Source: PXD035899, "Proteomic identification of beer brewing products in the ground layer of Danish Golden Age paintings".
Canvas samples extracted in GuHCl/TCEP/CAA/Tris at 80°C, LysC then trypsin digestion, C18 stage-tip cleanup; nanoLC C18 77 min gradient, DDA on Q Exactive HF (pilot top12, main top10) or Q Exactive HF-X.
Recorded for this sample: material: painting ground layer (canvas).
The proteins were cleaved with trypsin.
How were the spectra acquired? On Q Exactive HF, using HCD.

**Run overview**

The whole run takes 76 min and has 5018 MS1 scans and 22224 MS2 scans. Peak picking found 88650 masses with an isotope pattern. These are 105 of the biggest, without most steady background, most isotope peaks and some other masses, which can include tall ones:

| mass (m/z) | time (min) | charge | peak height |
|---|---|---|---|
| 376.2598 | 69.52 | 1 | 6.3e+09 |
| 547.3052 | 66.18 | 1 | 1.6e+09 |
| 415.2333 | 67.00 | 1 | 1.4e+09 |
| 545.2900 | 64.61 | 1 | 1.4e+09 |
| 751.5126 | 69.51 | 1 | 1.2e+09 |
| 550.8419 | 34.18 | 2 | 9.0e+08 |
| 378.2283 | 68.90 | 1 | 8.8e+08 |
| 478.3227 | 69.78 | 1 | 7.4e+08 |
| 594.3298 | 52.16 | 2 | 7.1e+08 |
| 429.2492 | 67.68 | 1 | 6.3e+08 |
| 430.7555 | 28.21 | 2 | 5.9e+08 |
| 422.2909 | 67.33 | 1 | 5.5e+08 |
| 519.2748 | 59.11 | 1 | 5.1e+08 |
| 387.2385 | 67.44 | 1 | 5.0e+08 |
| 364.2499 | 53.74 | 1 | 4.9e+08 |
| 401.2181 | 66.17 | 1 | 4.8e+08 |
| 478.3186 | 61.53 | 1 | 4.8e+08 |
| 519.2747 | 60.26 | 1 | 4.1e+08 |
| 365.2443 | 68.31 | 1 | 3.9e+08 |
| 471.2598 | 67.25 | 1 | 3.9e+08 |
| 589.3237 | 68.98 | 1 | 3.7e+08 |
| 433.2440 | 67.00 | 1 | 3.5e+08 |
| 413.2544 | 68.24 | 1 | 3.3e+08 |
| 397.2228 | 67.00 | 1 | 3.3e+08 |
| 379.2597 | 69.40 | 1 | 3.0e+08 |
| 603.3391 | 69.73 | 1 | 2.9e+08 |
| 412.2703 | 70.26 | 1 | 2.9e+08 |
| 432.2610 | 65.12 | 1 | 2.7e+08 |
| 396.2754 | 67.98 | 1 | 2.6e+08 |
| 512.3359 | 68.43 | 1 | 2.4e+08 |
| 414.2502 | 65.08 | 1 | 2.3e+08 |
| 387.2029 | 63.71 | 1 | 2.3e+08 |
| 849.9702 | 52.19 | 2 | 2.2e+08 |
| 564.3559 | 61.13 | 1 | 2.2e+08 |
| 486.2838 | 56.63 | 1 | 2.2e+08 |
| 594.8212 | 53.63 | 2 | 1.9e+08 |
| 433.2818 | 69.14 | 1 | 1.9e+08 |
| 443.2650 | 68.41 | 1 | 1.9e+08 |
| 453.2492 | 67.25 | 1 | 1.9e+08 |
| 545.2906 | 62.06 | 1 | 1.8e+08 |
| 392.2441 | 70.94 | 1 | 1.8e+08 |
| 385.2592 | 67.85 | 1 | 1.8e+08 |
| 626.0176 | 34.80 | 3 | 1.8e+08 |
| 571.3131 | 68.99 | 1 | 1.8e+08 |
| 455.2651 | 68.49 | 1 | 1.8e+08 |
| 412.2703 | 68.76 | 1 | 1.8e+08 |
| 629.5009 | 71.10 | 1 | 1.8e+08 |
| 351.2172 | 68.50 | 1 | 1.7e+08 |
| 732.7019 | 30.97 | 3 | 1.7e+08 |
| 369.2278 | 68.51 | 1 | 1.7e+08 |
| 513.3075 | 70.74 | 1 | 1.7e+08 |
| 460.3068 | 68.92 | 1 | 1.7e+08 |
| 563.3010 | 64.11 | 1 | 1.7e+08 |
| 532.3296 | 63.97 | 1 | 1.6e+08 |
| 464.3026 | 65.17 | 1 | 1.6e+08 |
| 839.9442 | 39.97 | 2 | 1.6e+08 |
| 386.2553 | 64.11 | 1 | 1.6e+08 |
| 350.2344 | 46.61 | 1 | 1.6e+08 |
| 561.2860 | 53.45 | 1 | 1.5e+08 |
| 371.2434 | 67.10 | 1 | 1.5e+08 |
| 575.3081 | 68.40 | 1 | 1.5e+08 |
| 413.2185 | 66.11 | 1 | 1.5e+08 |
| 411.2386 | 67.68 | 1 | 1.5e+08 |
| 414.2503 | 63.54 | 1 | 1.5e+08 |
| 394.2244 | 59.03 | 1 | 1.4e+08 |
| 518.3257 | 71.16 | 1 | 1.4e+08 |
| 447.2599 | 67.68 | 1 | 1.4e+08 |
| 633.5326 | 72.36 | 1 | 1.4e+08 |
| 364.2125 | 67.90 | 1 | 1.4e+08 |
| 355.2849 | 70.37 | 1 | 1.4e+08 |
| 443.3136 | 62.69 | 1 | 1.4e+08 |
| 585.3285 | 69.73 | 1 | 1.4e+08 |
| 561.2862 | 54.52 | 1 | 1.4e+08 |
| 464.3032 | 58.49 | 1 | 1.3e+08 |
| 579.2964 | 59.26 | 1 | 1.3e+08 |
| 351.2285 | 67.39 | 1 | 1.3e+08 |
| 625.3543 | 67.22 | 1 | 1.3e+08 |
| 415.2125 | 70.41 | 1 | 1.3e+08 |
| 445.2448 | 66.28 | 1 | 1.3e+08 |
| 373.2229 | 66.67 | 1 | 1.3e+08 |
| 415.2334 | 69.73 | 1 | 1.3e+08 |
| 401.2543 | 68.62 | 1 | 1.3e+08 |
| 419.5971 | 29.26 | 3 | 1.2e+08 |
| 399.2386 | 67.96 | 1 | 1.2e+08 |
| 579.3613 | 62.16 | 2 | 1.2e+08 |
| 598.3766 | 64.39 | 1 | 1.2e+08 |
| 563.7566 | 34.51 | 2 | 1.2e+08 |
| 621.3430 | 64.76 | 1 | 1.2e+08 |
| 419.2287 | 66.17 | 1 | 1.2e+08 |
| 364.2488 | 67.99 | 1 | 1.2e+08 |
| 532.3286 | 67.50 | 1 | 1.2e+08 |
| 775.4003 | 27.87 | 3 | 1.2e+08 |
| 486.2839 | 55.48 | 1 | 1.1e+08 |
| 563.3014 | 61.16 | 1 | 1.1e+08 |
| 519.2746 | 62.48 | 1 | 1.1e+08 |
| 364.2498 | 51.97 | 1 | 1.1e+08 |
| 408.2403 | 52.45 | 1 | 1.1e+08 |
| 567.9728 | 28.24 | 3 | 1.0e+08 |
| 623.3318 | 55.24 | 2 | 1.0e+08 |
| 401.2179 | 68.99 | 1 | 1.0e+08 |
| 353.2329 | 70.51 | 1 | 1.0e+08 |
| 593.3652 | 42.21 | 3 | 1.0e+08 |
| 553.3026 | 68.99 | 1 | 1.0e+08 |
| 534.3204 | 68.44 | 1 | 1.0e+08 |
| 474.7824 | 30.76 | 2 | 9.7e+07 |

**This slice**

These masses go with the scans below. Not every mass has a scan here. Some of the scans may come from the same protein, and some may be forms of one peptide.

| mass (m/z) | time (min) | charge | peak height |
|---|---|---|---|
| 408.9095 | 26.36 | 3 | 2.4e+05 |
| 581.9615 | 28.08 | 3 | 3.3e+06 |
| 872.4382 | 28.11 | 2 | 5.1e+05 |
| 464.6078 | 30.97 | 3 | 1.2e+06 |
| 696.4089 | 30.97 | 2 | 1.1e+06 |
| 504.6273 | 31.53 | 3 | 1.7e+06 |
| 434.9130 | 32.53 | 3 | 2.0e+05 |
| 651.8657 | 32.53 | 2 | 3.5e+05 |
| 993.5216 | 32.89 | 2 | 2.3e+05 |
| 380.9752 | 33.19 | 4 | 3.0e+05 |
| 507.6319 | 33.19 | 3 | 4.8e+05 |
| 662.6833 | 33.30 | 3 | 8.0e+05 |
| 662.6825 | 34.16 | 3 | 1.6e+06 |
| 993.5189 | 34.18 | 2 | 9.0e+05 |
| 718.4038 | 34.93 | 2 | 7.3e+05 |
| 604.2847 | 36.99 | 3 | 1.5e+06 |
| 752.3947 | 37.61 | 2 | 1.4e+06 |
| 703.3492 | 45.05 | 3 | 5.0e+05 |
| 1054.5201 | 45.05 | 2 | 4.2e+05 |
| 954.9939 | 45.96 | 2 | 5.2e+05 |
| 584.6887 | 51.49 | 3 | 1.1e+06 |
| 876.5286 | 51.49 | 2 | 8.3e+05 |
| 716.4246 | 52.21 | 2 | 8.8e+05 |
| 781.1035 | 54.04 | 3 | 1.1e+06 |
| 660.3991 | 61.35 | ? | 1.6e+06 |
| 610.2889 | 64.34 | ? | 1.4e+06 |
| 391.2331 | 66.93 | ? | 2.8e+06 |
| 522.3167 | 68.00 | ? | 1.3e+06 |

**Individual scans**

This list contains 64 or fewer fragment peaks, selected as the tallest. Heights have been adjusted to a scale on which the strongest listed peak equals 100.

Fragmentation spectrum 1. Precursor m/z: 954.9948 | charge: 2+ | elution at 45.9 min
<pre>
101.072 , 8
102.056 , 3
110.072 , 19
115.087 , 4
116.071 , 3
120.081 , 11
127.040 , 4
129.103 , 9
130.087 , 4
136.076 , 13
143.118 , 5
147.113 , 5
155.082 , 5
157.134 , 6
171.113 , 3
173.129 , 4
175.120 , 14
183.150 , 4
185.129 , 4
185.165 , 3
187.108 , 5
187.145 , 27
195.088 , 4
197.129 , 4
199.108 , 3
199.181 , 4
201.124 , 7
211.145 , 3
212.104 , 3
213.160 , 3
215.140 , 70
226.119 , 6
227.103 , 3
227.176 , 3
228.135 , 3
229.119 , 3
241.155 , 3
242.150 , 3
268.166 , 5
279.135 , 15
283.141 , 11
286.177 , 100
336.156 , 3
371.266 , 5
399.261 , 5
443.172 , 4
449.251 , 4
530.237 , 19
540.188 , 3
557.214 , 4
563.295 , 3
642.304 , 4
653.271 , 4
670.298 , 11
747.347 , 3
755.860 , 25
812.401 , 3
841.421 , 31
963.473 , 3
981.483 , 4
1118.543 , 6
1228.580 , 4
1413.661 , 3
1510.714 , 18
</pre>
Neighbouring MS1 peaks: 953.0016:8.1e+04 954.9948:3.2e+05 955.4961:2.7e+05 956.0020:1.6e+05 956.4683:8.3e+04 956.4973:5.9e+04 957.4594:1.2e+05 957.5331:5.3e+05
Interpretation: TLALPGQC[Carbamidomethyl]NLPTIHGGPY
Confidence: 99%
Source protein: Chymotrypsin inhibitor WCI (P83207, Triticum aestivum)
Fragment annotation: y2 (279.135), y3 (336.156), y5 (530.237), y11 (1228.580), y13 (1413.661), y14 (1510.714), y14^2 (755.860), y15^2 (812.401), b2 (215.140), b3 (286.177), b4 (399.261), b8 (841.421), y14-NH3^2 (747.347), b2-H2O (197.129), b3-H2O (268.166), a2 (187.145), a4 (371.266), int PG (155.082), int LA-CO (157.134), int PT-CO (171.113), int LP-CO (183.150), int LA (185.129), int HG (195.088), int PT (199.108), int LP (211.145), int GGP (212.104), int NL (228.135), int PGQ (283.141), int PGQC[Carbamidomethyl] (443.172), int PTIH (449.251), int PGQC[Carbamidomethyl]N (557.214), int PTIHGG (563.295), int PGQC[Carbamidomethyl]NL (670.298), Imm-Q (101.072), Imm-H (110.072), Imm-Y (136.076)

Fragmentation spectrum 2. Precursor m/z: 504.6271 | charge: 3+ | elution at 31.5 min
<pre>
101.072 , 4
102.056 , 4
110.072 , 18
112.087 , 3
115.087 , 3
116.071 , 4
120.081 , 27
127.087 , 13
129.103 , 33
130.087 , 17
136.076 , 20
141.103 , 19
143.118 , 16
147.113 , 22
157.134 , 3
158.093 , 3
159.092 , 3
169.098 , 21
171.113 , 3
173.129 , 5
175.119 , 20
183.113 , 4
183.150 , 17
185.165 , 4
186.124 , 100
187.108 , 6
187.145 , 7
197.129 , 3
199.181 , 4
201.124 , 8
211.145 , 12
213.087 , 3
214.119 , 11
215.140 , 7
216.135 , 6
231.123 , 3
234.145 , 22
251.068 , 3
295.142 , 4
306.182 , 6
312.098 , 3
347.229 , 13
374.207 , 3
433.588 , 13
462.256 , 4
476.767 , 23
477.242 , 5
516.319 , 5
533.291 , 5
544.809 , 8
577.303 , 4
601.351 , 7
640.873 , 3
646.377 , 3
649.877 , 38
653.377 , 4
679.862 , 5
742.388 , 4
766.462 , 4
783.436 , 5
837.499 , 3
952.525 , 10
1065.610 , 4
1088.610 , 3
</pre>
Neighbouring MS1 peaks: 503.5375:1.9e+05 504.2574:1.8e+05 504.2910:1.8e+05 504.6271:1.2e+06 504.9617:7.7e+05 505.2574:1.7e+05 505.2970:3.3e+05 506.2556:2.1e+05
Interpretation: none found

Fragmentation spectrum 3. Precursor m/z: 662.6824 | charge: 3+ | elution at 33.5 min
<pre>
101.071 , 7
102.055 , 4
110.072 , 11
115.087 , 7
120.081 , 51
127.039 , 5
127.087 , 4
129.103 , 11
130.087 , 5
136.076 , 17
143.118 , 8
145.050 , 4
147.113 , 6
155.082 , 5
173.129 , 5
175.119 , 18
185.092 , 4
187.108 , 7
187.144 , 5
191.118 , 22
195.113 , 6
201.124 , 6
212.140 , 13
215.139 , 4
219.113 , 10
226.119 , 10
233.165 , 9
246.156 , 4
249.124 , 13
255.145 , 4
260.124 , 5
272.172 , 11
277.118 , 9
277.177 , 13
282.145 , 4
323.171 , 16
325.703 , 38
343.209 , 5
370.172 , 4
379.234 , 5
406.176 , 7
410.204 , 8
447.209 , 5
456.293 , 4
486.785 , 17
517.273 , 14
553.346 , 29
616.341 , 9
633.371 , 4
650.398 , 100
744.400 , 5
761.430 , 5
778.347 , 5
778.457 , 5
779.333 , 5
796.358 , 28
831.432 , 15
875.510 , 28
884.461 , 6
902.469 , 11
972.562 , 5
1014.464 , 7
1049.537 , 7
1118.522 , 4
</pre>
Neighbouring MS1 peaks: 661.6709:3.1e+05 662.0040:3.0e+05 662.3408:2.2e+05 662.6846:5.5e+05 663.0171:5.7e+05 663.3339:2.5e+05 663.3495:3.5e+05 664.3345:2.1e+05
Interpretation: AFPPSQSQGGGPPQPPLAPR
Confidence: 99%
Source protein: Chymotrypsin inhibitor WCI (P83207, Triticum aestivum)
Fragment annotation: y1 (175.119), y2 (272.172), y3 (343.209), y4 (456.293), y5 (553.346), y5^2 (277.177), y6 (650.398), y6^2 (325.703), y7 (778.457), y8 (875.510), y9 (972.562), y9^2 (486.785), y18^2 (884.461), b2 (219.113), b11 (1014.464), y2-NH3 (255.145), y6-NH3 (633.371), y7-NH3 (761.430), a2 (191.118), int GP-CO (127.087), int GP (155.082), int PS (185.092), int PP (195.113), int PQ (226.119), int PPS (282.145), int PPQ (323.171), int PPLA (379.234), int PPSQ (410.204), int PPQPP (517.273), Imm-Q (101.071), Imm-F (120.081)

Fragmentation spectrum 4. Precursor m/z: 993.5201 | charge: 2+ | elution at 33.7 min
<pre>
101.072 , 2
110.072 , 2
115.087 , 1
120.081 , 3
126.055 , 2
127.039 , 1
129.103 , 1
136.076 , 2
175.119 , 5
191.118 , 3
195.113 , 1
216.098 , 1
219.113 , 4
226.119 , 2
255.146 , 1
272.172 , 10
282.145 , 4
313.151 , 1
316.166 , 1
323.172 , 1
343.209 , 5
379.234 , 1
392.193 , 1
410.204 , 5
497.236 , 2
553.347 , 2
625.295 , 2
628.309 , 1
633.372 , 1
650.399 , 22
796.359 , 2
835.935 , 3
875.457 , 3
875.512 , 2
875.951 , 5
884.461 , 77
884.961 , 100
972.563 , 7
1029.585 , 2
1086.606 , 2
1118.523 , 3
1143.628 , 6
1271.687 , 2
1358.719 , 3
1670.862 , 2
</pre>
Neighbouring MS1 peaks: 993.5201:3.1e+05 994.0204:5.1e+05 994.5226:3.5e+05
Same neutral mass as scan 3, in a different charge state and at about the same time. Shared peaks include scan 3's y1, y2, y3, y5, y6, y8, y9 and y18^2.
Interpretation: AFPPSQSQGGGPPQPPLAPR
Confidence: 99%
Source protein: Chymotrypsin inhibitor WCI (P83207, Triticum aestivum)
Fragment annotation: y1 (175.119), y2 (272.172), y3 (343.209), y5 (553.347), y6 (650.399), y8 (875.512), y9 (972.563), y10 (1029.585), y11 (1086.606), y12 (1143.628), y13 (1271.687), y14 (1358.719), y17 (1670.862), y17^2 (835.935), y18^2 (884.461), b2 (219.113), b3 (316.166), b6 (628.309), y2-NH3 (255.146), y6-NH3 (633.372), y18-H2O^2 (875.457), y18-NH3^2 (875.951), a2 (191.118), int PP (195.113), int SQ (216.098), int PQ (226.119), int PPS (282.145), int PSQ (313.151), int PPQ (323.172), int PPLA (379.234), int PPSQ (410.204), int PPSQS (497.236), int PPSQSQ (625.295), Imm-Q (101.072), Imm-F (120.081), y18^2 M+1 (884.961)

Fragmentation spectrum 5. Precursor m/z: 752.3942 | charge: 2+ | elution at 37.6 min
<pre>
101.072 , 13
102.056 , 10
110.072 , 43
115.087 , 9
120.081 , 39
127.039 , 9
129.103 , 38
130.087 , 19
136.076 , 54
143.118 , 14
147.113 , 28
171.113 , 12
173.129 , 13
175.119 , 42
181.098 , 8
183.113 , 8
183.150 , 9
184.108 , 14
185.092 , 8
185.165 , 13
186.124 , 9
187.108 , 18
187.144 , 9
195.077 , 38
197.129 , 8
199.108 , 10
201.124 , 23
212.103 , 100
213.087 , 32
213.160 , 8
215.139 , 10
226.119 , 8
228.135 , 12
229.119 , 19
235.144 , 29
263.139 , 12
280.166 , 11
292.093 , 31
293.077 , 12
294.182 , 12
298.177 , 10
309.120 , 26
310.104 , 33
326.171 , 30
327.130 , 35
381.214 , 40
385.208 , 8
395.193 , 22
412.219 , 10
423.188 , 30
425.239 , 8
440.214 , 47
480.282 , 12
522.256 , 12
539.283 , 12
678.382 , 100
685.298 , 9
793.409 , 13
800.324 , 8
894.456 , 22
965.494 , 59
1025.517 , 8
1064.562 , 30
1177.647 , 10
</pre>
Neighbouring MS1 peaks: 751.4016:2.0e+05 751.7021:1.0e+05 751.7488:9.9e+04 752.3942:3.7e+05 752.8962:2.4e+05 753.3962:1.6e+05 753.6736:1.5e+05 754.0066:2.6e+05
Interpretation: NPDLVATDPTVSFK
Confidence: 99%
Source protein: 26 kDa endochitinase 1 (P11955, Hordeum vulgare)
Fragment annotation: y1 (147.113), y2 (294.182), y3 (381.214), y4 (480.282), y6 (678.382), y7 (793.409), y8 (894.456), y9 (965.494), y10 (1064.562), y11 (1177.647), b2 (212.103), b3 (327.130), b4 (440.214), b5 (539.283), y1-H2O (129.103), y1-NH3 (130.087), b2-NH3 (195.077), b3-H2O (309.120), b3-NH3 (310.104), b4-NH3 (423.188), b5-NH3 (522.256), a2 (184.108), a4 (412.219), int VA-CO (143.118), int VA (171.113), int TV-CO (173.129), int PT-H2O (181.098), int TV-H2O (183.113), int PD-CO (185.092), int LV-CO (185.165), int VS (187.108), int PT (199.108), int TV (201.124), int PD (213.087), int LV (213.160), int DL (229.119), int PTV-H2O (280.166), int PTV (298.177), int PDL (326.171), int PTVS (385.208), int PDLV (425.239), Imm-F (120.081)

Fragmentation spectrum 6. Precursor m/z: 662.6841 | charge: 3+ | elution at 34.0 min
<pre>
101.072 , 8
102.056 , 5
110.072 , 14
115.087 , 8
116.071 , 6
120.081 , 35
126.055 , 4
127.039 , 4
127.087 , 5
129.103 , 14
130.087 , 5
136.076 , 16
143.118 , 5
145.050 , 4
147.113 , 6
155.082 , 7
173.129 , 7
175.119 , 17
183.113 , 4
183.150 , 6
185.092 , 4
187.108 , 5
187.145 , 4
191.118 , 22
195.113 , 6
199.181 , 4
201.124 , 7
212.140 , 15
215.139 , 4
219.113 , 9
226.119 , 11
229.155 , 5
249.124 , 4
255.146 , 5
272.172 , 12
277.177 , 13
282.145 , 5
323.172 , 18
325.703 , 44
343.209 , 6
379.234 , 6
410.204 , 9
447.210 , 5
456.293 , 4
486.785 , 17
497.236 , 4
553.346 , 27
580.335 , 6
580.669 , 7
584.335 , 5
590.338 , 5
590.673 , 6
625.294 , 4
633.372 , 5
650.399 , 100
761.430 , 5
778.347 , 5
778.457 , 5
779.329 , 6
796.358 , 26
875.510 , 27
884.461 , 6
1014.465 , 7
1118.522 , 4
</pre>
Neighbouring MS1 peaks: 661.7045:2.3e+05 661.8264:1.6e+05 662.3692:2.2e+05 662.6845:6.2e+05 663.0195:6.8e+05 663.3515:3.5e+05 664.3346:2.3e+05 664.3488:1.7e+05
The same neutral mass as scan 4, at another charge and at about the same time. The peaks in common include scan 4's b2, y1, y2, y3, y5, y6, y8 and y18^2.
Interpretation: AFPPSQSQGGGPPQPPLAPR
Confidence: 99%
Source protein: Chymotrypsin inhibitor WCI (P83207, Triticum aestivum)
Fragment annotation: y1 (175.119), y2 (272.172), y3 (343.209), y4 (456.293), y5 (553.346), y5^2 (277.177), y6 (650.399), y6^2 (325.703), y7 (778.457), y8 (875.510), y9^2 (486.785), y18^2 (884.461), b2 (219.113), b11 (1014.465), y2-NH3 (255.146), y6-NH3 (633.372), y7-NH3 (761.430), a2 (191.118), int GP-CO (127.087), int GP (155.082), int PS (185.092), int PP (195.113), int PQ (226.119), int PPS (282.145), int PPQ (323.172), int PPLA (379.234), int PPSQ (410.204), int PPSQS (497.236), int PPSQSQ (625.294), Imm-Q (101.072), Imm-F (120.081)

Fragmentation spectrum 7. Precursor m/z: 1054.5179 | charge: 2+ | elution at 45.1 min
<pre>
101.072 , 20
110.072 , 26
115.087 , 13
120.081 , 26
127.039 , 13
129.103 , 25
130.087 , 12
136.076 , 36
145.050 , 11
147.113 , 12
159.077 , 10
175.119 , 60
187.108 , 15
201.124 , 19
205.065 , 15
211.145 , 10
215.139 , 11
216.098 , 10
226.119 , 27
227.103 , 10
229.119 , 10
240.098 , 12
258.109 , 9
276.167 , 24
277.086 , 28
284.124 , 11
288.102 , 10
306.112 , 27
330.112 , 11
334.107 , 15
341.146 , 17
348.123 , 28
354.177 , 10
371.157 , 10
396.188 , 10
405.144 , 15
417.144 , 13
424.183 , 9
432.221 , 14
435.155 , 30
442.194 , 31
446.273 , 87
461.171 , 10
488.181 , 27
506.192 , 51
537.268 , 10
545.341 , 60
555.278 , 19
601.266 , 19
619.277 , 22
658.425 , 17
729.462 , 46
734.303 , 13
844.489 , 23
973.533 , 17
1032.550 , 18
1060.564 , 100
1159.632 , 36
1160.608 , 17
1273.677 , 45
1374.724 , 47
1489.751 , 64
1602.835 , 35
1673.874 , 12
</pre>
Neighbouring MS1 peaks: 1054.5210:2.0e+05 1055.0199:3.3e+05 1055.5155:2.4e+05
Interpretation: TGM[Oxidation]EALDTNVSEDAIVGLTR
Confidence: 99%
Source protein: Uncharacterized protein (LOC123066078, A0A9R1JWC4, Triticum aestivum)
Fragment annotation: y1 (175.119), y2 (276.167), y4 (446.273), y5 (545.341), y6 (658.425), y7 (729.462), y8 (844.489), y9 (973.533), y10 (1060.564), y11 (1159.632), y12 (1273.677), y13 (1374.724), y14 (1489.751), y15 (1602.835), y16 (1673.874), b2 (159.077), b3 (306.112), b4 (435.155), b5 (506.192), b6 (619.277), b7 (734.303), b3-H2O (288.102), b4-CH4SO (371.157), b4-H2O (417.144), b5-CH4SO (442.194), b5-H2O (488.181), b6-CH4SO (555.278), b6-H2O (601.266), int VS (187.108), int LD-CO (201.124), int GM[Oxidation] (205.065), int LT (215.139), int TN (216.098), int LD (229.119), int M[Oxidation]E (277.086), int M[Oxidation]EA-H2O (330.112), int GM[Oxidation]E (334.107), int M[Oxidation]EA (348.123), int GM[Oxidation]EA (405.144)

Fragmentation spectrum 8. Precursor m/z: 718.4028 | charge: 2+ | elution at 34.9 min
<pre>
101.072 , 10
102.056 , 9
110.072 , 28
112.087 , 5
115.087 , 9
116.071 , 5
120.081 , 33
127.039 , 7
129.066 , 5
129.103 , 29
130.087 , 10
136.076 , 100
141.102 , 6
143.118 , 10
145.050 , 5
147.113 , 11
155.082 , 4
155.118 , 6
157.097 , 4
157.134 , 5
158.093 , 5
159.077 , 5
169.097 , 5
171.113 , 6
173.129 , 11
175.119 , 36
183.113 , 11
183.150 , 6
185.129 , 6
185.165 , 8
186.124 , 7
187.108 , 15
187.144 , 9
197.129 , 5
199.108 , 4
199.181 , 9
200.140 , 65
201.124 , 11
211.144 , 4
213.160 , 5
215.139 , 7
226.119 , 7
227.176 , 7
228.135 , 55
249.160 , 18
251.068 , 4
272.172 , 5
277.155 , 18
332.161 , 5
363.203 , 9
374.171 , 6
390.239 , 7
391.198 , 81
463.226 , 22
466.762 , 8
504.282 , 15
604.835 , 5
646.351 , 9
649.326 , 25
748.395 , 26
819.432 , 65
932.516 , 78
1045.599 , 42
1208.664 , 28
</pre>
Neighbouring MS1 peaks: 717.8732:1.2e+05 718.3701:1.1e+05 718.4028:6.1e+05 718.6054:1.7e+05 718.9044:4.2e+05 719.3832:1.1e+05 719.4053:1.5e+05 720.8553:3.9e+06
Interpretation: NLYIIAVK[Carboxymethyl]GSGSR
Confidence: 75%
Other contenders: other 25%
Source protein: Large ribosomal subunit protein uL14A (RPL23A, P0CX41, Saccharomyces cerevisiae), if the peptide is right
Fragment annotation: y1 (175.119), y5 (463.226), y6 (649.326), y7 (748.395), y8 (819.432), y9 (932.516), y9^2 (466.762), y10 (1045.599), y11 (1208.664), y11^2 (604.835), b2 (228.135), b3 (391.198), b4 (504.282), y1-NH3 (158.093), b3-NH3 (374.171), a2 (200.140), a3 (363.203), int AV-CO (143.118), int IA-CO (157.134), int AV (171.113), int IA (185.129), int II-CO (199.181), int II (227.176), int LY-CO (249.160), int LY (277.155), int LYI (390.239), Imm-R-NH3 (112.087), Imm-Y (136.076)

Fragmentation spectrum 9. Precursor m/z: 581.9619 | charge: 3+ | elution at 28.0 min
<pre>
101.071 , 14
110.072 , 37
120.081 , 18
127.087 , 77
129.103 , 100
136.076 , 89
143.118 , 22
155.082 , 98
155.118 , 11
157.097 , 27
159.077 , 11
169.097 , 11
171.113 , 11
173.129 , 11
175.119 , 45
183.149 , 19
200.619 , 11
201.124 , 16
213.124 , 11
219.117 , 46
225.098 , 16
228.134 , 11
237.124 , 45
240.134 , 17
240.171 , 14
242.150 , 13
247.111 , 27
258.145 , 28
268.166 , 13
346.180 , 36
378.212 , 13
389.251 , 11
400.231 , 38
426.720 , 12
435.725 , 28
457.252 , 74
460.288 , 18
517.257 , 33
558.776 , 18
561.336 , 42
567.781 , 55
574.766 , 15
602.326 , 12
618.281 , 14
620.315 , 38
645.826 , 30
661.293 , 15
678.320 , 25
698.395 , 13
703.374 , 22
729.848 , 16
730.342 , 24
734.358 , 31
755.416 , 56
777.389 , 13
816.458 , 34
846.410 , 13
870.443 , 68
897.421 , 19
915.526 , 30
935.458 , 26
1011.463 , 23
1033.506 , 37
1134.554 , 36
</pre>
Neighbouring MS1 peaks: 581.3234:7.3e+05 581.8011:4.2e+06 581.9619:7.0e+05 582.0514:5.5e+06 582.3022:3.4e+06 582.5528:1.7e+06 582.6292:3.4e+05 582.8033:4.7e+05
Interpretation: GPIQLSHNYNYGPAGR
Confidence: 99%
Source protein: 26 kDa endochitinase 1 (P11955, Hordeum vulgare)
Fragment annotation: y1 (175.119), y4 (400.231), y4^2 (200.619), y5 (457.252), y6 (620.315), y7 (734.358), y8 (897.421), y9 (1011.463), y10^2 (574.766), y11^2 (618.281), b2 (155.082), b3 (268.166), y13-H2O^2 (729.848), y13-NH3^2 (730.342), b4-H2O (378.212), a2 (127.087), a3 (240.171), Imm-Q (101.071), Imm-H (110.072), Imm-Y (136.076)

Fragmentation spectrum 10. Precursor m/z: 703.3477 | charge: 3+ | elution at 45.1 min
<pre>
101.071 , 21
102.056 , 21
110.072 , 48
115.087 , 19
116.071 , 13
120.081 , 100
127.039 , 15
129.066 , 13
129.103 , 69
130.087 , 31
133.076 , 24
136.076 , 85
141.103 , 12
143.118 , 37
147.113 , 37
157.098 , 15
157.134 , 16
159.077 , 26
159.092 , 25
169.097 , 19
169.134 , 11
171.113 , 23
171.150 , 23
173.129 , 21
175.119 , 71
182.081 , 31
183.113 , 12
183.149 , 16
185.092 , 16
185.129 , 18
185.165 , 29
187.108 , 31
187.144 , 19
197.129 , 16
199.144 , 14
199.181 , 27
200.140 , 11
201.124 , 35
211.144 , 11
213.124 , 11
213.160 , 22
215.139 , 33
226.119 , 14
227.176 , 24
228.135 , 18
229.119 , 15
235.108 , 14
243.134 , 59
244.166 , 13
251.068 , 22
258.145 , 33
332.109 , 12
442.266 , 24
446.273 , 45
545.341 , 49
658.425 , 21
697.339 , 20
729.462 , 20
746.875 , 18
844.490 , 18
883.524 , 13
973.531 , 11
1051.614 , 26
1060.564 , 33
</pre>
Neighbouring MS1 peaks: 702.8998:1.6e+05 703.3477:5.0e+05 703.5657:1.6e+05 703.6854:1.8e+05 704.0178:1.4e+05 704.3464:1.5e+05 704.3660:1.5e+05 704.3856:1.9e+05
The same neutral mass as scan 7, in a different charge state and at about the same time. Shared peaks include that scan's y1, y4, y5, y6, y7, y8, y9 and y10.
Interpretation: TGM[Oxidation]EALDTNVSEDAIVGLTR
Confidence: 90%
Source protein: Uncharacterized protein (LOC123066078, A0A9R1JWC4, Triticum aestivum)
Fragment annotation: y1 (175.119), y4 (446.273), y5 (545.341), y6 (658.425), y7 (729.462), y8 (844.490), y9 (973.531), y10 (1060.564), b2 (159.077), precursor-H2O^3 (697.339), Imm-E (102.056)

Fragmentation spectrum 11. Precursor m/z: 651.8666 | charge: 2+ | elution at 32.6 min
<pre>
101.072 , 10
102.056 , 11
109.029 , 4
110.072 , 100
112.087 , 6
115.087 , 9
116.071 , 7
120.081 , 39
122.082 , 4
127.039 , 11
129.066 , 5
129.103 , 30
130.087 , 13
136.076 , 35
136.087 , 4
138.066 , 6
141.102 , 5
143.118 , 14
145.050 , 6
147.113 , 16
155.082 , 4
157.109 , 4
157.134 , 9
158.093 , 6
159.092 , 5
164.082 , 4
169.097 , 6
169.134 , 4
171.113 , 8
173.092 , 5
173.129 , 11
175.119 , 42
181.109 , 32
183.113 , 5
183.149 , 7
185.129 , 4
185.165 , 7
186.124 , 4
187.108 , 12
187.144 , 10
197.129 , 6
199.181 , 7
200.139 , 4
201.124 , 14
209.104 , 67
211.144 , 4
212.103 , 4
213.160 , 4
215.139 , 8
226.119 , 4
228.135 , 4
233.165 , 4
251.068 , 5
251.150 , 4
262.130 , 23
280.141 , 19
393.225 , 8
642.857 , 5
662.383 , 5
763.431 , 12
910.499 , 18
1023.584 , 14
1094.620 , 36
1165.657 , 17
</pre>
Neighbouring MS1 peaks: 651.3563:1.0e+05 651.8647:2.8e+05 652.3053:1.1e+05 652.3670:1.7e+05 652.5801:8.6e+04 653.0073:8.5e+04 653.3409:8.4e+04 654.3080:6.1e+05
Interpretation: HAALFTSTVLSR
Confidence: 99%
Source protein: Uncharacterized protein (LOC123066078, A0A9R1JWC4, Triticum aestivum)
Fragment annotation: y1 (175.119), y6 (662.383), y7 (763.431), y8 (910.499), y9 (1023.584), y10 (1094.620), y11 (1165.657), b2 (209.104), b3 (280.141), b4 (393.225), y1-H2O (157.109), y1-NH3 (158.093), b3-H2O (262.130), a2 (181.109), precursor-H2O^2 (642.857), int AL-CO (157.134), int TV-CO (173.129), int TV-H2O (183.113), int AL (185.129), int VL-CO (185.165), int TV (201.124), int VL (213.160), Imm-H (110.072), Imm-R-NH3 (112.087), Imm-F (120.081)

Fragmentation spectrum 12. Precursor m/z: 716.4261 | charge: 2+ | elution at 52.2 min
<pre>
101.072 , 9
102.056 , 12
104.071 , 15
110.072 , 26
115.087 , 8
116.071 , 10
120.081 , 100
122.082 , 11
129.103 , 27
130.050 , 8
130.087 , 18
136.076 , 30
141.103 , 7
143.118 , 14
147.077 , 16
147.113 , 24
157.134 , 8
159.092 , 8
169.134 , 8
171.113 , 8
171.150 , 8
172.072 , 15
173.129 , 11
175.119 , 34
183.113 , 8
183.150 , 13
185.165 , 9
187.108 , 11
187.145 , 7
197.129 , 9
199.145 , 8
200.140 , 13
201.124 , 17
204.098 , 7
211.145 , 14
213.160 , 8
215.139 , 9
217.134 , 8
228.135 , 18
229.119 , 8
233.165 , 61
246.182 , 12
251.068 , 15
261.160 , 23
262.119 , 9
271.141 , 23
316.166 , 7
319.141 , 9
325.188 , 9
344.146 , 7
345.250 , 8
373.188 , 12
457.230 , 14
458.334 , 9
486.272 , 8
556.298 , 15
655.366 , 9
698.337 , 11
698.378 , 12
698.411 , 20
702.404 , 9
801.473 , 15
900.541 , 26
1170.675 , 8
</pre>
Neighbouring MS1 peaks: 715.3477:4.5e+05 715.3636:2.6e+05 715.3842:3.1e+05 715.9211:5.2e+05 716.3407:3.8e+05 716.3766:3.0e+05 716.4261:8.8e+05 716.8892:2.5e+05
Interpretation: LFNGVVVEDLVVK via the M+1 peak
Confidence: 99%
Source protein: Uncharacterized protein (LOC123066078, A0A9R1JWC4, Triticum aestivum)
Fragment annotation: y1 (147.113), y2 (246.182), y3 (345.250), y4 (458.334), y6 (702.404), y7 (801.473), y8 (900.541), y11 (1170.675), b2 (261.160), y1-H2O (129.103), y1-NH3 (130.087), a2 (233.165), int NGV (271.141), int FNG (319.141), int VED (344.146), int VEDL (457.230), Imm-E (102.056), Imm-F (120.081)

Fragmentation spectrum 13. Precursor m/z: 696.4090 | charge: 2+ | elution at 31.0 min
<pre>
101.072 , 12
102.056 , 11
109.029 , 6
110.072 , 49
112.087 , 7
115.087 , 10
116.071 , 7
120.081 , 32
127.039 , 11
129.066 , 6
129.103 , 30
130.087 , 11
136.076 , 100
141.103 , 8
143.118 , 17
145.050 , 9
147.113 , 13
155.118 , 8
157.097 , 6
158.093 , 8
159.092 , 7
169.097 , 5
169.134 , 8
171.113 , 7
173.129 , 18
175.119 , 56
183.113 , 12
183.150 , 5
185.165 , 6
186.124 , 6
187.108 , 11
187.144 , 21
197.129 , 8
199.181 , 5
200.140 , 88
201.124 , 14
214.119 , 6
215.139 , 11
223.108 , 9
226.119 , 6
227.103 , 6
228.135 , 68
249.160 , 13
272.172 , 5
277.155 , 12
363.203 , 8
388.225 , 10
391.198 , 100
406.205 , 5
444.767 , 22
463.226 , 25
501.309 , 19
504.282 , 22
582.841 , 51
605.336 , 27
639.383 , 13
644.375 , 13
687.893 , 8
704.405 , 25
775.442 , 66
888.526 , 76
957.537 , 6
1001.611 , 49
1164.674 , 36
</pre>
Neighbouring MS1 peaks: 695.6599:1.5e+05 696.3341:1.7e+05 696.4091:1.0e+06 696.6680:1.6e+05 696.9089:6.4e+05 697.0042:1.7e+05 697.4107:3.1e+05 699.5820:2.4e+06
Interpretation: NLYIIAVK[Methyl]GSGSR
Confidence: 90%
Source protein: Large ribosomal subunit protein uL14A (RPL23A, P0CX41, Saccharomyces cerevisiae)
Fragment annotation: y1 (175.119), y4 (406.205), y5 (463.226), y6 (605.336), y7 (704.405), y8 (775.442), y8^2 (388.225), y9 (888.526), y9^2 (444.767), y10 (1001.611), y10^2 (501.309), y11 (1164.674), y11^2 (582.841), y12^2 (639.383), b2 (228.135), b3 (391.198), b4 (504.282), y1-NH3 (158.093), a2 (200.140), a3 (363.203), precursor-NH3^2 (687.893), int AV-CO (143.118), int AV (171.113), int LY-CO (249.160), int LY (277.155), Imm-R-NH3 (112.087), Imm-Y (136.076)

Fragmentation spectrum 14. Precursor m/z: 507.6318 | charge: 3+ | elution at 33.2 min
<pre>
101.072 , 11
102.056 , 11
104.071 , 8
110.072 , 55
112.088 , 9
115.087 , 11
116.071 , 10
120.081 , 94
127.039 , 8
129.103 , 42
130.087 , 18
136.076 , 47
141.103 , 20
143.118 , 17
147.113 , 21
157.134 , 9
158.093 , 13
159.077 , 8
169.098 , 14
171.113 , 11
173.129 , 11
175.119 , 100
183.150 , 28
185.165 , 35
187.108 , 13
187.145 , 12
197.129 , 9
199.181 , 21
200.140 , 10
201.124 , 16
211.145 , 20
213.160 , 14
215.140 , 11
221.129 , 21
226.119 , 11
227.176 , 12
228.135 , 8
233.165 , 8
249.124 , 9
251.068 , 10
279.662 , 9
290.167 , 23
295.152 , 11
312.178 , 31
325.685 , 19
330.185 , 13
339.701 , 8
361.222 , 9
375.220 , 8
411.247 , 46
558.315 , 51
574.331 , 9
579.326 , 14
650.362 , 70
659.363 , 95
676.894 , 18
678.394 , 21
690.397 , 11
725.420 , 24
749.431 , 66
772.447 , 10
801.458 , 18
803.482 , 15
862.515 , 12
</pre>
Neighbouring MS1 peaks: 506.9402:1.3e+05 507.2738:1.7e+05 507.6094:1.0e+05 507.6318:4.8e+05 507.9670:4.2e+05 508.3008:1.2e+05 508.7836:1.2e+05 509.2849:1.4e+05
Interpretation: APIRPDVITFVHR
Confidence: 99%
Source protein: Large ribosomal subunit protein uL4 C-terminal domain-containing protein (LOC123064547, A0A3B5Y4T9, Triticum aestivum)
Fragment annotation: y1 (175.119), y2 (312.178), y3 (411.247), y4 (558.315), y4^2 (279.662), y5 (659.363), y5^2 (330.185), y6 (772.447), y11^2 (676.894), y12^2 (725.420), b2 (169.098), b6 (650.362), b6^2 (325.685), b7 (749.431), b7^2 (375.220), b8 (862.515), y1-NH3 (158.093), y2-NH3 (295.152), a2 (141.103), int PI-CO (183.150), int VI-CO (185.165), int IT-CO (187.145), int IT-H2O (197.129), int PI (211.145), int VI (213.160), int IT (215.140), int TF-CO (221.129), int TF (249.124), int PIRPD (579.326), int PIRPDV (678.394), Imm-H (110.072), Imm-R-NH3 (112.088), Imm-F (120.081)

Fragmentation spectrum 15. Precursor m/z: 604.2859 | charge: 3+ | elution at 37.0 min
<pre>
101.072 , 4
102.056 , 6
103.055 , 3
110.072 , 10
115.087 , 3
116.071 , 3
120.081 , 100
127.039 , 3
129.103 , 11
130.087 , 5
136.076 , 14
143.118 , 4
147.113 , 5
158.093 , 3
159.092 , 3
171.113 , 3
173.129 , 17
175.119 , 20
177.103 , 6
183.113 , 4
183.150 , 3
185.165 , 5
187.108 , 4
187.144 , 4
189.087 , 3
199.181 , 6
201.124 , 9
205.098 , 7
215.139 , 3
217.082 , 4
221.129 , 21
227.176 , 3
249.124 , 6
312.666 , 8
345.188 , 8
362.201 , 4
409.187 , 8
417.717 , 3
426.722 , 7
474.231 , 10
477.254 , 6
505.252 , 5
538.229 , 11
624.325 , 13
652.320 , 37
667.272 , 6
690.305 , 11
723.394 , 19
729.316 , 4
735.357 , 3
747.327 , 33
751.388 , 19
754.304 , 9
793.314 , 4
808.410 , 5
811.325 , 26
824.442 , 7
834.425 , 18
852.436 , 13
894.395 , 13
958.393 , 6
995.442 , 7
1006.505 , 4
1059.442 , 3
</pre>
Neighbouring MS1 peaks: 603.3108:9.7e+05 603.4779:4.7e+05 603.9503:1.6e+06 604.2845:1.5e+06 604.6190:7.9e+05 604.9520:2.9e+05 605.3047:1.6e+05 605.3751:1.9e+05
Interpretation: SRGFGFVTFGSEESM[Oxidation]R via the M+1 peak
Confidence: 99%
Source protein: RRM domain-containing protein (LOC123119132, A0A3B6MJX3, Triticum aestivum)
Fragment annotation: y1 (175.119), y3 (409.187), y3^2 (205.098), y4 (538.229), y5 (667.272), y6 (754.304), y7 (811.325), y8 (958.393), y9 (1059.442), b5 (505.252), b6 (652.320), b7 (751.388), b8 (852.436), b8^2 (426.722), y1-NH3 (158.093), y3-CH4SO (345.188), y4-CH4SO (474.231), y6-CH4SO (690.305), y7-CH4SO (747.327), y7-H2O (793.314), y8-CH4SO (894.395), y9-CH4SO (995.442), b8-H2O (834.425), b8-H2O^2 (417.717), a5 (477.254), a6 (624.325), a7 (723.394), a8 (824.442), int VT-CO (173.129), int VT-H2O (183.113), int SE-CO (189.087), int VT (201.124), int SE (217.082), int TF-CO (221.129), int TF (249.124), Imm-E (102.056), Imm-F (120.081)

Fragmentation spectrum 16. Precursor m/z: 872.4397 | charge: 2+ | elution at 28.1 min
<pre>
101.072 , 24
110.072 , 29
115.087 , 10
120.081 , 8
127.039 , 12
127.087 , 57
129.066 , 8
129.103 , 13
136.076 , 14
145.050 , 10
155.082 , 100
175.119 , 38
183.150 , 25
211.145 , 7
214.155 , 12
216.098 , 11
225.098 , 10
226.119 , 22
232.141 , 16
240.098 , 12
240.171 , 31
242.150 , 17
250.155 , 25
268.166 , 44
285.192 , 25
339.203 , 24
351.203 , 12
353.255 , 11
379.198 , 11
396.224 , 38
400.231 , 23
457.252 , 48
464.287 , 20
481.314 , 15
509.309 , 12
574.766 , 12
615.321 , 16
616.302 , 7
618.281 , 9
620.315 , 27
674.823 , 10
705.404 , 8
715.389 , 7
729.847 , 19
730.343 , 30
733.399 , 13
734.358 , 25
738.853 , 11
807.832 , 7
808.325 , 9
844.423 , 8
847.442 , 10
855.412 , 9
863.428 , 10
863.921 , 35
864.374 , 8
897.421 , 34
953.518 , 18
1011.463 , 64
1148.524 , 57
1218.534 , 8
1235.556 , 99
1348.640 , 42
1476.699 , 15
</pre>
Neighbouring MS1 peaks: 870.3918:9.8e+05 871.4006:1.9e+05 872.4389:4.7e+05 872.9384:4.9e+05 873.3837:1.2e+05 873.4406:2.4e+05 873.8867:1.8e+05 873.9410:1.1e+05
Same neutral mass as scan 9, in a different charge state and at about the same time. Recurring here: that scan's y4, y5, y6, y7, y8, y9, y10^2 and y11^2.
Interpretation: GPIQLSHNYNYGPAGR
Confidence: 99%
Source protein: 26 kDa endochitinase 1 (P11955, Hordeum vulgare)
Fragment annotation: y1 (175.119), y2 (232.141), y4 (400.231), y5 (457.252), y6 (620.315), y7 (734.358), y8 (897.421), y9 (1011.463), y10 (1148.524), y10^2 (574.766), y11 (1235.556), y11^2 (618.281), y12 (1348.640), y12^2 (674.823), y13 (1476.699), y13^2 (738.853), b2 (155.082), b3 (268.166), b4 (396.224), b5 (509.309), b7 (733.399), b8 (847.442), y11-NH3 (1218.534), y13-H2O^2 (729.847), y13-NH3^2 (730.343), b3-H2O (250.155), b4-NH3 (379.198), b7-H2O (715.389), a2 (127.087), a3 (240.171), a5 (481.314), a7 (705.404), precursor-H2O^2 (863.428), precursor-NH3^2 (863.921), int AG (129.066), int PI-CO (183.150), int PI (211.145), int IQ-CO (214.155), int SH (225.098), int GPA (226.119), int IQ (242.150), int PIQ (339.203), Imm-Q (101.072), Imm-H (110.072), Imm-Y (136.076)

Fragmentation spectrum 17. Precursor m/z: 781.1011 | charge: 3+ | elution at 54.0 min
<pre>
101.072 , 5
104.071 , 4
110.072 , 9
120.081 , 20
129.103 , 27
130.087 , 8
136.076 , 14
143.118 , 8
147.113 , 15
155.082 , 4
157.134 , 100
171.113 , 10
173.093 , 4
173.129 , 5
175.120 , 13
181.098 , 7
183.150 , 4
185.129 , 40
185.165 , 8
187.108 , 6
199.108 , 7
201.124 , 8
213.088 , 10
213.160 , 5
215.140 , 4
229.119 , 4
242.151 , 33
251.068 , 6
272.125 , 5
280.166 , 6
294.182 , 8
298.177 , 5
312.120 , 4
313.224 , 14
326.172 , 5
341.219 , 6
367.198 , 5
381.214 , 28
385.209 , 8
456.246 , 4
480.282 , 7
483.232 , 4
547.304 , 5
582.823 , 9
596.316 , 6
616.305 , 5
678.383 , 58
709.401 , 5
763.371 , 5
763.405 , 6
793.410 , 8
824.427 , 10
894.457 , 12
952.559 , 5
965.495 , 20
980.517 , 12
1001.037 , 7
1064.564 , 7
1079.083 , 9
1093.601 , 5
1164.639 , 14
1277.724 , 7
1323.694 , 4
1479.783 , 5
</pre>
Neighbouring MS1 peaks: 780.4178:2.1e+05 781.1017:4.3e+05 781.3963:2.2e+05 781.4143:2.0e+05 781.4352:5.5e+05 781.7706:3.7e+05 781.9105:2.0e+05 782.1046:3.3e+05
Compared with scan 5, the neutral mass is about 837.51 Da heavier. Shared peaks include that scan's y2, y3, y4, y6, y7, y8, y9 and y10. Shifted by that mass: scan 5's b3 to 1164.639 (b11 here), b4 to 1277.724 (b12 here).
Interpretation: AIGVDLLRNPDLVATDPTVSFK
Confidence: 99%
Source protein: 26 kDa endochitinase 1 (P11955, Hordeum vulgare)
Fragment annotation: y1 (147.113), y2 (294.182), y3 (381.214), y4 (480.282), y6 (678.383), y7 (793.410), y8 (894.457), y9 (965.495), y10 (1064.564), y18^2 (1001.037), y20^2 (1079.083), b2 (185.129), b3 (242.151), b4 (341.219), b5 (456.246), b9 (952.559), b11 (1164.639), b11^2 (582.823), b12 (1277.724), y1-H2O (129.103), y1-NH3 (130.087), a2 (157.134), a4 (313.224), int IG-CO (143.118), int AT-H2O (155.082), int IG (171.113), int AT (173.093), int TV-CO (173.129), int PT-H2O (181.098), int LV-CO (185.165), int VS (187.108), int PT (199.108), int TV (201.124), int PD (213.088), int LV (213.160), int DL (229.119), int GVD (272.125), int PTV-H2O (280.166), int PTV (298.177), int PDL (326.172), int IGVD (385.209), int RNPD (483.232), Imm-F (120.081)

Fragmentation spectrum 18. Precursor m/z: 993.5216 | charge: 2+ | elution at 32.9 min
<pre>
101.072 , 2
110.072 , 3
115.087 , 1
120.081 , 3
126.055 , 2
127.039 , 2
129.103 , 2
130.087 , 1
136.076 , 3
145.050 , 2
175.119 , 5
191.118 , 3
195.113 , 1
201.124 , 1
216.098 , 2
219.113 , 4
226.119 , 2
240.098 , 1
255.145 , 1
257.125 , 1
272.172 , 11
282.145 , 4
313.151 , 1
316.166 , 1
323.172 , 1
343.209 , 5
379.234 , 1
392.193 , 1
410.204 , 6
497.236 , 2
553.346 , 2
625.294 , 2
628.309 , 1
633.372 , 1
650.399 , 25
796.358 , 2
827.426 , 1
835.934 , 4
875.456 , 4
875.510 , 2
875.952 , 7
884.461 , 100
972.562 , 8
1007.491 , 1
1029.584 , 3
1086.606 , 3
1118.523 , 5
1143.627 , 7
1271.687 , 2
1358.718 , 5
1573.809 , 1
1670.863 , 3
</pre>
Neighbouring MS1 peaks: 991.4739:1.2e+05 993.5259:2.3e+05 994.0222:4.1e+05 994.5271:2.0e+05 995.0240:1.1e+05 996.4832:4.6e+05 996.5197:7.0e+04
The same neutral mass as scan 6, in a different charge state. Shared peaks include that scan's b2, y1, y2, y3, y5, y6, y8 and y18^2.
Interpretation: AFPPSQSQGGGPPQPPLAPR
Confidence: 99%
Source protein: Chymotrypsin inhibitor WCI (P83207, Triticum aestivum)
Fragment annotation: y1 (175.119), y2 (272.172), y3 (343.209), y5 (553.346), y6 (650.399), y8 (875.510), y9 (972.562), y10 (1029.584), y11 (1086.606), y12 (1143.627), y13 (1271.687), y14 (1358.718), y16 (1573.809), y17 (1670.863), y17^2 (835.934), y18^2 (884.461), b2 (219.113), b3 (316.166), b6 (628.309), y2-NH3 (255.145), y6-NH3 (633.372), y17-NH3^2 (827.426), y18-H2O^2 (875.456), y18-NH3^2 (875.952), a2 (191.118), int PP (195.113), int SQ (216.098), int PQ (226.119), int PPS (282.145), int PSQ (313.151), int PPQ (323.172), int PPLA (379.234), int PPSQ (410.204), int PPSQS (497.236), int PPSQSQ (625.294), Imm-Q (101.072), Imm-F (120.081)

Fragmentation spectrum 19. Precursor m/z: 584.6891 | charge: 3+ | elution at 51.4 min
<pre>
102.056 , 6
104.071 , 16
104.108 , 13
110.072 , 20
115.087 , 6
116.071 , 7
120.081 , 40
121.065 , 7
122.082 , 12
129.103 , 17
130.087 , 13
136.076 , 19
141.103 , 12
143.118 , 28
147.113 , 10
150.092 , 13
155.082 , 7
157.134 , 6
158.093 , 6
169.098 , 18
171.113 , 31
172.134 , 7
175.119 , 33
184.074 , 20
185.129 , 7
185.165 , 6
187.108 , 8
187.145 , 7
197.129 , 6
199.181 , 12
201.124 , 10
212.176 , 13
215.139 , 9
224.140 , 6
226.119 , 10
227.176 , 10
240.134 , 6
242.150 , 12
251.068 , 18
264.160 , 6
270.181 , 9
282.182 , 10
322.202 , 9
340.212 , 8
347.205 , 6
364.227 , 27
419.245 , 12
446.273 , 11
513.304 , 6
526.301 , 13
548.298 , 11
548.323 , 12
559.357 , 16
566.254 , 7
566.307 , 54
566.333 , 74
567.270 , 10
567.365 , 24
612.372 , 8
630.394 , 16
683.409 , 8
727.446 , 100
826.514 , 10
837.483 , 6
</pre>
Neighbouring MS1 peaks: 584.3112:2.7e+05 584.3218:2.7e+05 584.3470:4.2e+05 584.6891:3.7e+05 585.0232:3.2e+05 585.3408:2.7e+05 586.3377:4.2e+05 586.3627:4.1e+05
Interpretation: VAVASALAATAVPAIVTAR
Confidence: 99%
Source protein: Large ribosomal subunit protein uL4 C-terminal domain-containing protein (LOC123064547, A0A3B5Y4T9, Triticum aestivum)
Fragment annotation: y1 (175.119), y3 (347.205), y4 (446.273), y5 (559.357), y6 (630.394), y7 (727.446), y7^2 (364.227), y8 (826.514), b2 (171.113), b3 (270.181), b7 (612.372), b8 (683.409), y1-NH3 (158.093), b10-H2O (837.483), a2 (143.118), int AVA (242.150), int PAI (282.182)

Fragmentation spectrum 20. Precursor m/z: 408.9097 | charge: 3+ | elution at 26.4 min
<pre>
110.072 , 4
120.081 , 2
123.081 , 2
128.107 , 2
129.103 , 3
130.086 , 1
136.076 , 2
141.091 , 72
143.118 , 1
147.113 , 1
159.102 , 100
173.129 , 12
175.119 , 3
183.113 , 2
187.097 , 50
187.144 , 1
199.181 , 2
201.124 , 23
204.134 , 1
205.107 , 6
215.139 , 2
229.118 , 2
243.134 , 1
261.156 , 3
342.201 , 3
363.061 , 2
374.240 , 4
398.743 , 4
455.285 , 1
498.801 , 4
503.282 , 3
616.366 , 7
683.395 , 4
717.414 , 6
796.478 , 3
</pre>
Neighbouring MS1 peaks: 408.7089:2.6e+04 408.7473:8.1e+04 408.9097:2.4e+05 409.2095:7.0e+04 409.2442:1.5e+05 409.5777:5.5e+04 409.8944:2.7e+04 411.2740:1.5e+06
Interpretation: DLSLLGSHVRK
Confidence: 99%
Source protein: V-type proton ATPase catalytic subunit A (VMA1, P17255, Saccharomyces cerevisiae)
Fragment annotation: y1 (147.113), y6 (683.395), y6^2 (342.201), y7 (796.478), y7^2 (398.743), y8^2 (455.285), y9^2 (498.801), b2 (229.118), y1-H2O (129.103), y1-NH3 (130.086), a2 (201.124), Imm-H (110.072)

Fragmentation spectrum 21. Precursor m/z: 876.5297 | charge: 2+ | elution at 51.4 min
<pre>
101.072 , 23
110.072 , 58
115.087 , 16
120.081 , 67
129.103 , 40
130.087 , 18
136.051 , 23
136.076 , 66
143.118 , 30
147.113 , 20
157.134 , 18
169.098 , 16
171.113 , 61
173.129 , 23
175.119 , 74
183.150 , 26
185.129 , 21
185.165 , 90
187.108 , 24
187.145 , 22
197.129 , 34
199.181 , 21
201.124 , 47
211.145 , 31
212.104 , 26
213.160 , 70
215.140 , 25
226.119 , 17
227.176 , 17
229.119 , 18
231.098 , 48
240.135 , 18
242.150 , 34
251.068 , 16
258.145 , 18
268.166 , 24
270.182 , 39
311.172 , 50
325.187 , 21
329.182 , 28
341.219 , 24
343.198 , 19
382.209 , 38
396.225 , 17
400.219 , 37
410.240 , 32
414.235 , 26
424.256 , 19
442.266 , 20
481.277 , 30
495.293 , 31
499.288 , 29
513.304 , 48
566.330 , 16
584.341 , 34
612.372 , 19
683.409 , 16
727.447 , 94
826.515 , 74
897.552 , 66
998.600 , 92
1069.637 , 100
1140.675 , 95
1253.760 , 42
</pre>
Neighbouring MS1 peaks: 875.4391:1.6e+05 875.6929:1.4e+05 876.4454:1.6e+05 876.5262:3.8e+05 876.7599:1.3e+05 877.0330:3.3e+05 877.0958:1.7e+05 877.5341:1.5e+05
The same neutral mass as scan 19, in a different charge state and at about the same time. Recurring here: that scan's b2, b3, b7, b8, y1, y7 and y8.
Interpretation: VAVASALAATAVPAIVTAR
Confidence: 99%
Source protein: Large ribosomal subunit protein uL4 C-terminal domain-containing protein (LOC123064547, A0A3B5Y4T9, Triticum aestivum)
Fragment annotation: y1 (175.119), y7 (727.447), y8 (826.515), y9 (897.552), y10 (998.600), y11 (1069.637), y12 (1140.675), y13 (1253.760), b2 (171.113), b3 (270.182), b4 (341.219), b6 (499.288), b7 (612.372), b8 (683.409), b5-H2O (410.240), b6-H2O (481.277), a2 (143.118), int VAS-H2O (240.135), int AVA (242.150), int VAS (258.145), int AVP (268.166), int AVAS (329.182), int ASAL (343.198)

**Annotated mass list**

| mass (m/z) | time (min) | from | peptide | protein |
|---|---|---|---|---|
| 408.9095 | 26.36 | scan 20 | DLSLLGSHVRK | VMA1 |
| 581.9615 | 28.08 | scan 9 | GPIQLSHNYNYGPAGR | 26 kDa endochitinase 1 (P11955) |
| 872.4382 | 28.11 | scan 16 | GPIQLSHNYNYGPAGR | 26 kDa endochitinase 1 (P11955) |
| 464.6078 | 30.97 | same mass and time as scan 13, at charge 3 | NLYIIAVK[Methyl]GSGSR | RPL23A |
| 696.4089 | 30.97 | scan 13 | NLYIIAVK[Methyl]GSGSR | RPL23A |
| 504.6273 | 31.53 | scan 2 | unlabelled | - |
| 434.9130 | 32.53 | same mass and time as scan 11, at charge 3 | HAALFTSTVLSR | Uncharacterized protein (A0A9R1JWC4) |
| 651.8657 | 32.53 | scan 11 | HAALFTSTVLSR | Uncharacterized protein (A0A9R1JWC4) |
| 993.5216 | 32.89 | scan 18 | AFPPSQSQGGGPPQPPLAPR | Chymotrypsin inhibitor WCI (P83207) |
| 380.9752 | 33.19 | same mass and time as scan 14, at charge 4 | APIRPDVITFVHR | Large ribosomal subunit protein uL4 C-terminal domain-containing protein (A0A3B5Y4T9) |
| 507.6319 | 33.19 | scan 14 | APIRPDVITFVHR | Large ribosomal subunit protein uL4 C-terminal domain-containing protein (A0A3B5Y4T9) |
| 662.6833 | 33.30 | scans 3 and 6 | AFPPSQSQGGGPPQPPLAPR | Chymotrypsin inhibitor WCI (P83207) |
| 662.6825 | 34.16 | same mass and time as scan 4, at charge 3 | AFPPSQSQGGGPPQPPLAPR | Chymotrypsin inhibitor WCI (P83207) |
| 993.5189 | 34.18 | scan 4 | AFPPSQSQGGGPPQPPLAPR | Chymotrypsin inhibitor WCI (P83207) |
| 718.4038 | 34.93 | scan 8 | NLYIIAVK[Carboxymethyl]GSGSR (uncertain) | RPL23A, if the peptide is right |
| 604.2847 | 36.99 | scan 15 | SRGFGFVTFGSEESM[Oxidation]R via the M+1 peak | RRM domain-containing protein (A0A3B6MJX3) |
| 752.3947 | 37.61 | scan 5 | NPDLVATDPTVSFK | 26 kDa endochitinase 1 (P11955) |
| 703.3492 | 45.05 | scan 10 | TGM[Oxidation]EALDTNVSEDAIVGLTR | Uncharacterized protein (A0A9R1JWC4) |
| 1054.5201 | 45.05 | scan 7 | TGM[Oxidation]EALDTNVSEDAIVGLTR | Uncharacterized protein (A0A9R1JWC4) |
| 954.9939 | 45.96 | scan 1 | TLALPGQC[Carbamidomethyl]NLPTIHGGPY | Chymotrypsin inhibitor WCI (P83207) |
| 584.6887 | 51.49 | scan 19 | VAVASALAATAVPAIVTAR | Large ribosomal subunit protein uL4 C-terminal domain-containing protein (A0A3B5Y4T9) |
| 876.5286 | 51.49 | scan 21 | VAVASALAATAVPAIVTAR | Large ribosomal subunit protein uL4 C-terminal domain-containing protein (A0A3B5Y4T9) |
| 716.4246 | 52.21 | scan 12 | LFNGVVVEDLVVK via the M+1 peak | Uncharacterized protein (A0A9R1JWC4) |
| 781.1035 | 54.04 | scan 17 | AIGVDLLRNPDLVATDPTVSFK | 26 kDa endochitinase 1 (P11955) |
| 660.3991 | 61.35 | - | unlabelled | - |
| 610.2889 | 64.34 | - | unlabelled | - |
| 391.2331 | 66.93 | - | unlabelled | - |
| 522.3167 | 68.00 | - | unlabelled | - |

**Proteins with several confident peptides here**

- Scans 1, 3, 4, 6 and 18: 2 peptides of Chymotrypsin inhibitor WCI (P83207, Triticum aestivum). These scans cover residues 67-86 and 98-115 of its 119 residues.
- Scans 5, 9, 16 and 17: 3 peptides of 26 kDa endochitinase 1 (P11955, Hordeum vulgare). These scans cover residues 190-227 of its 318 residues.
- Scans 7, 10, 11 and 12: 3 peptides of Uncharacterized protein (LOC123066078, A0A9R1JWC4, Triticum aestivum). These scans cover residues 160-171, 180-192 and 262-281 of its 338 residues.
- Scans 14, 19 and 21: 2 peptides of Large ribosomal subunit protein uL4 C-terminal domain-containing protein (LOC123064547, A0A3B5Y4T9, Triticum aestivum). These scans cover residues 33-45 and 125-143 of its 404 residues.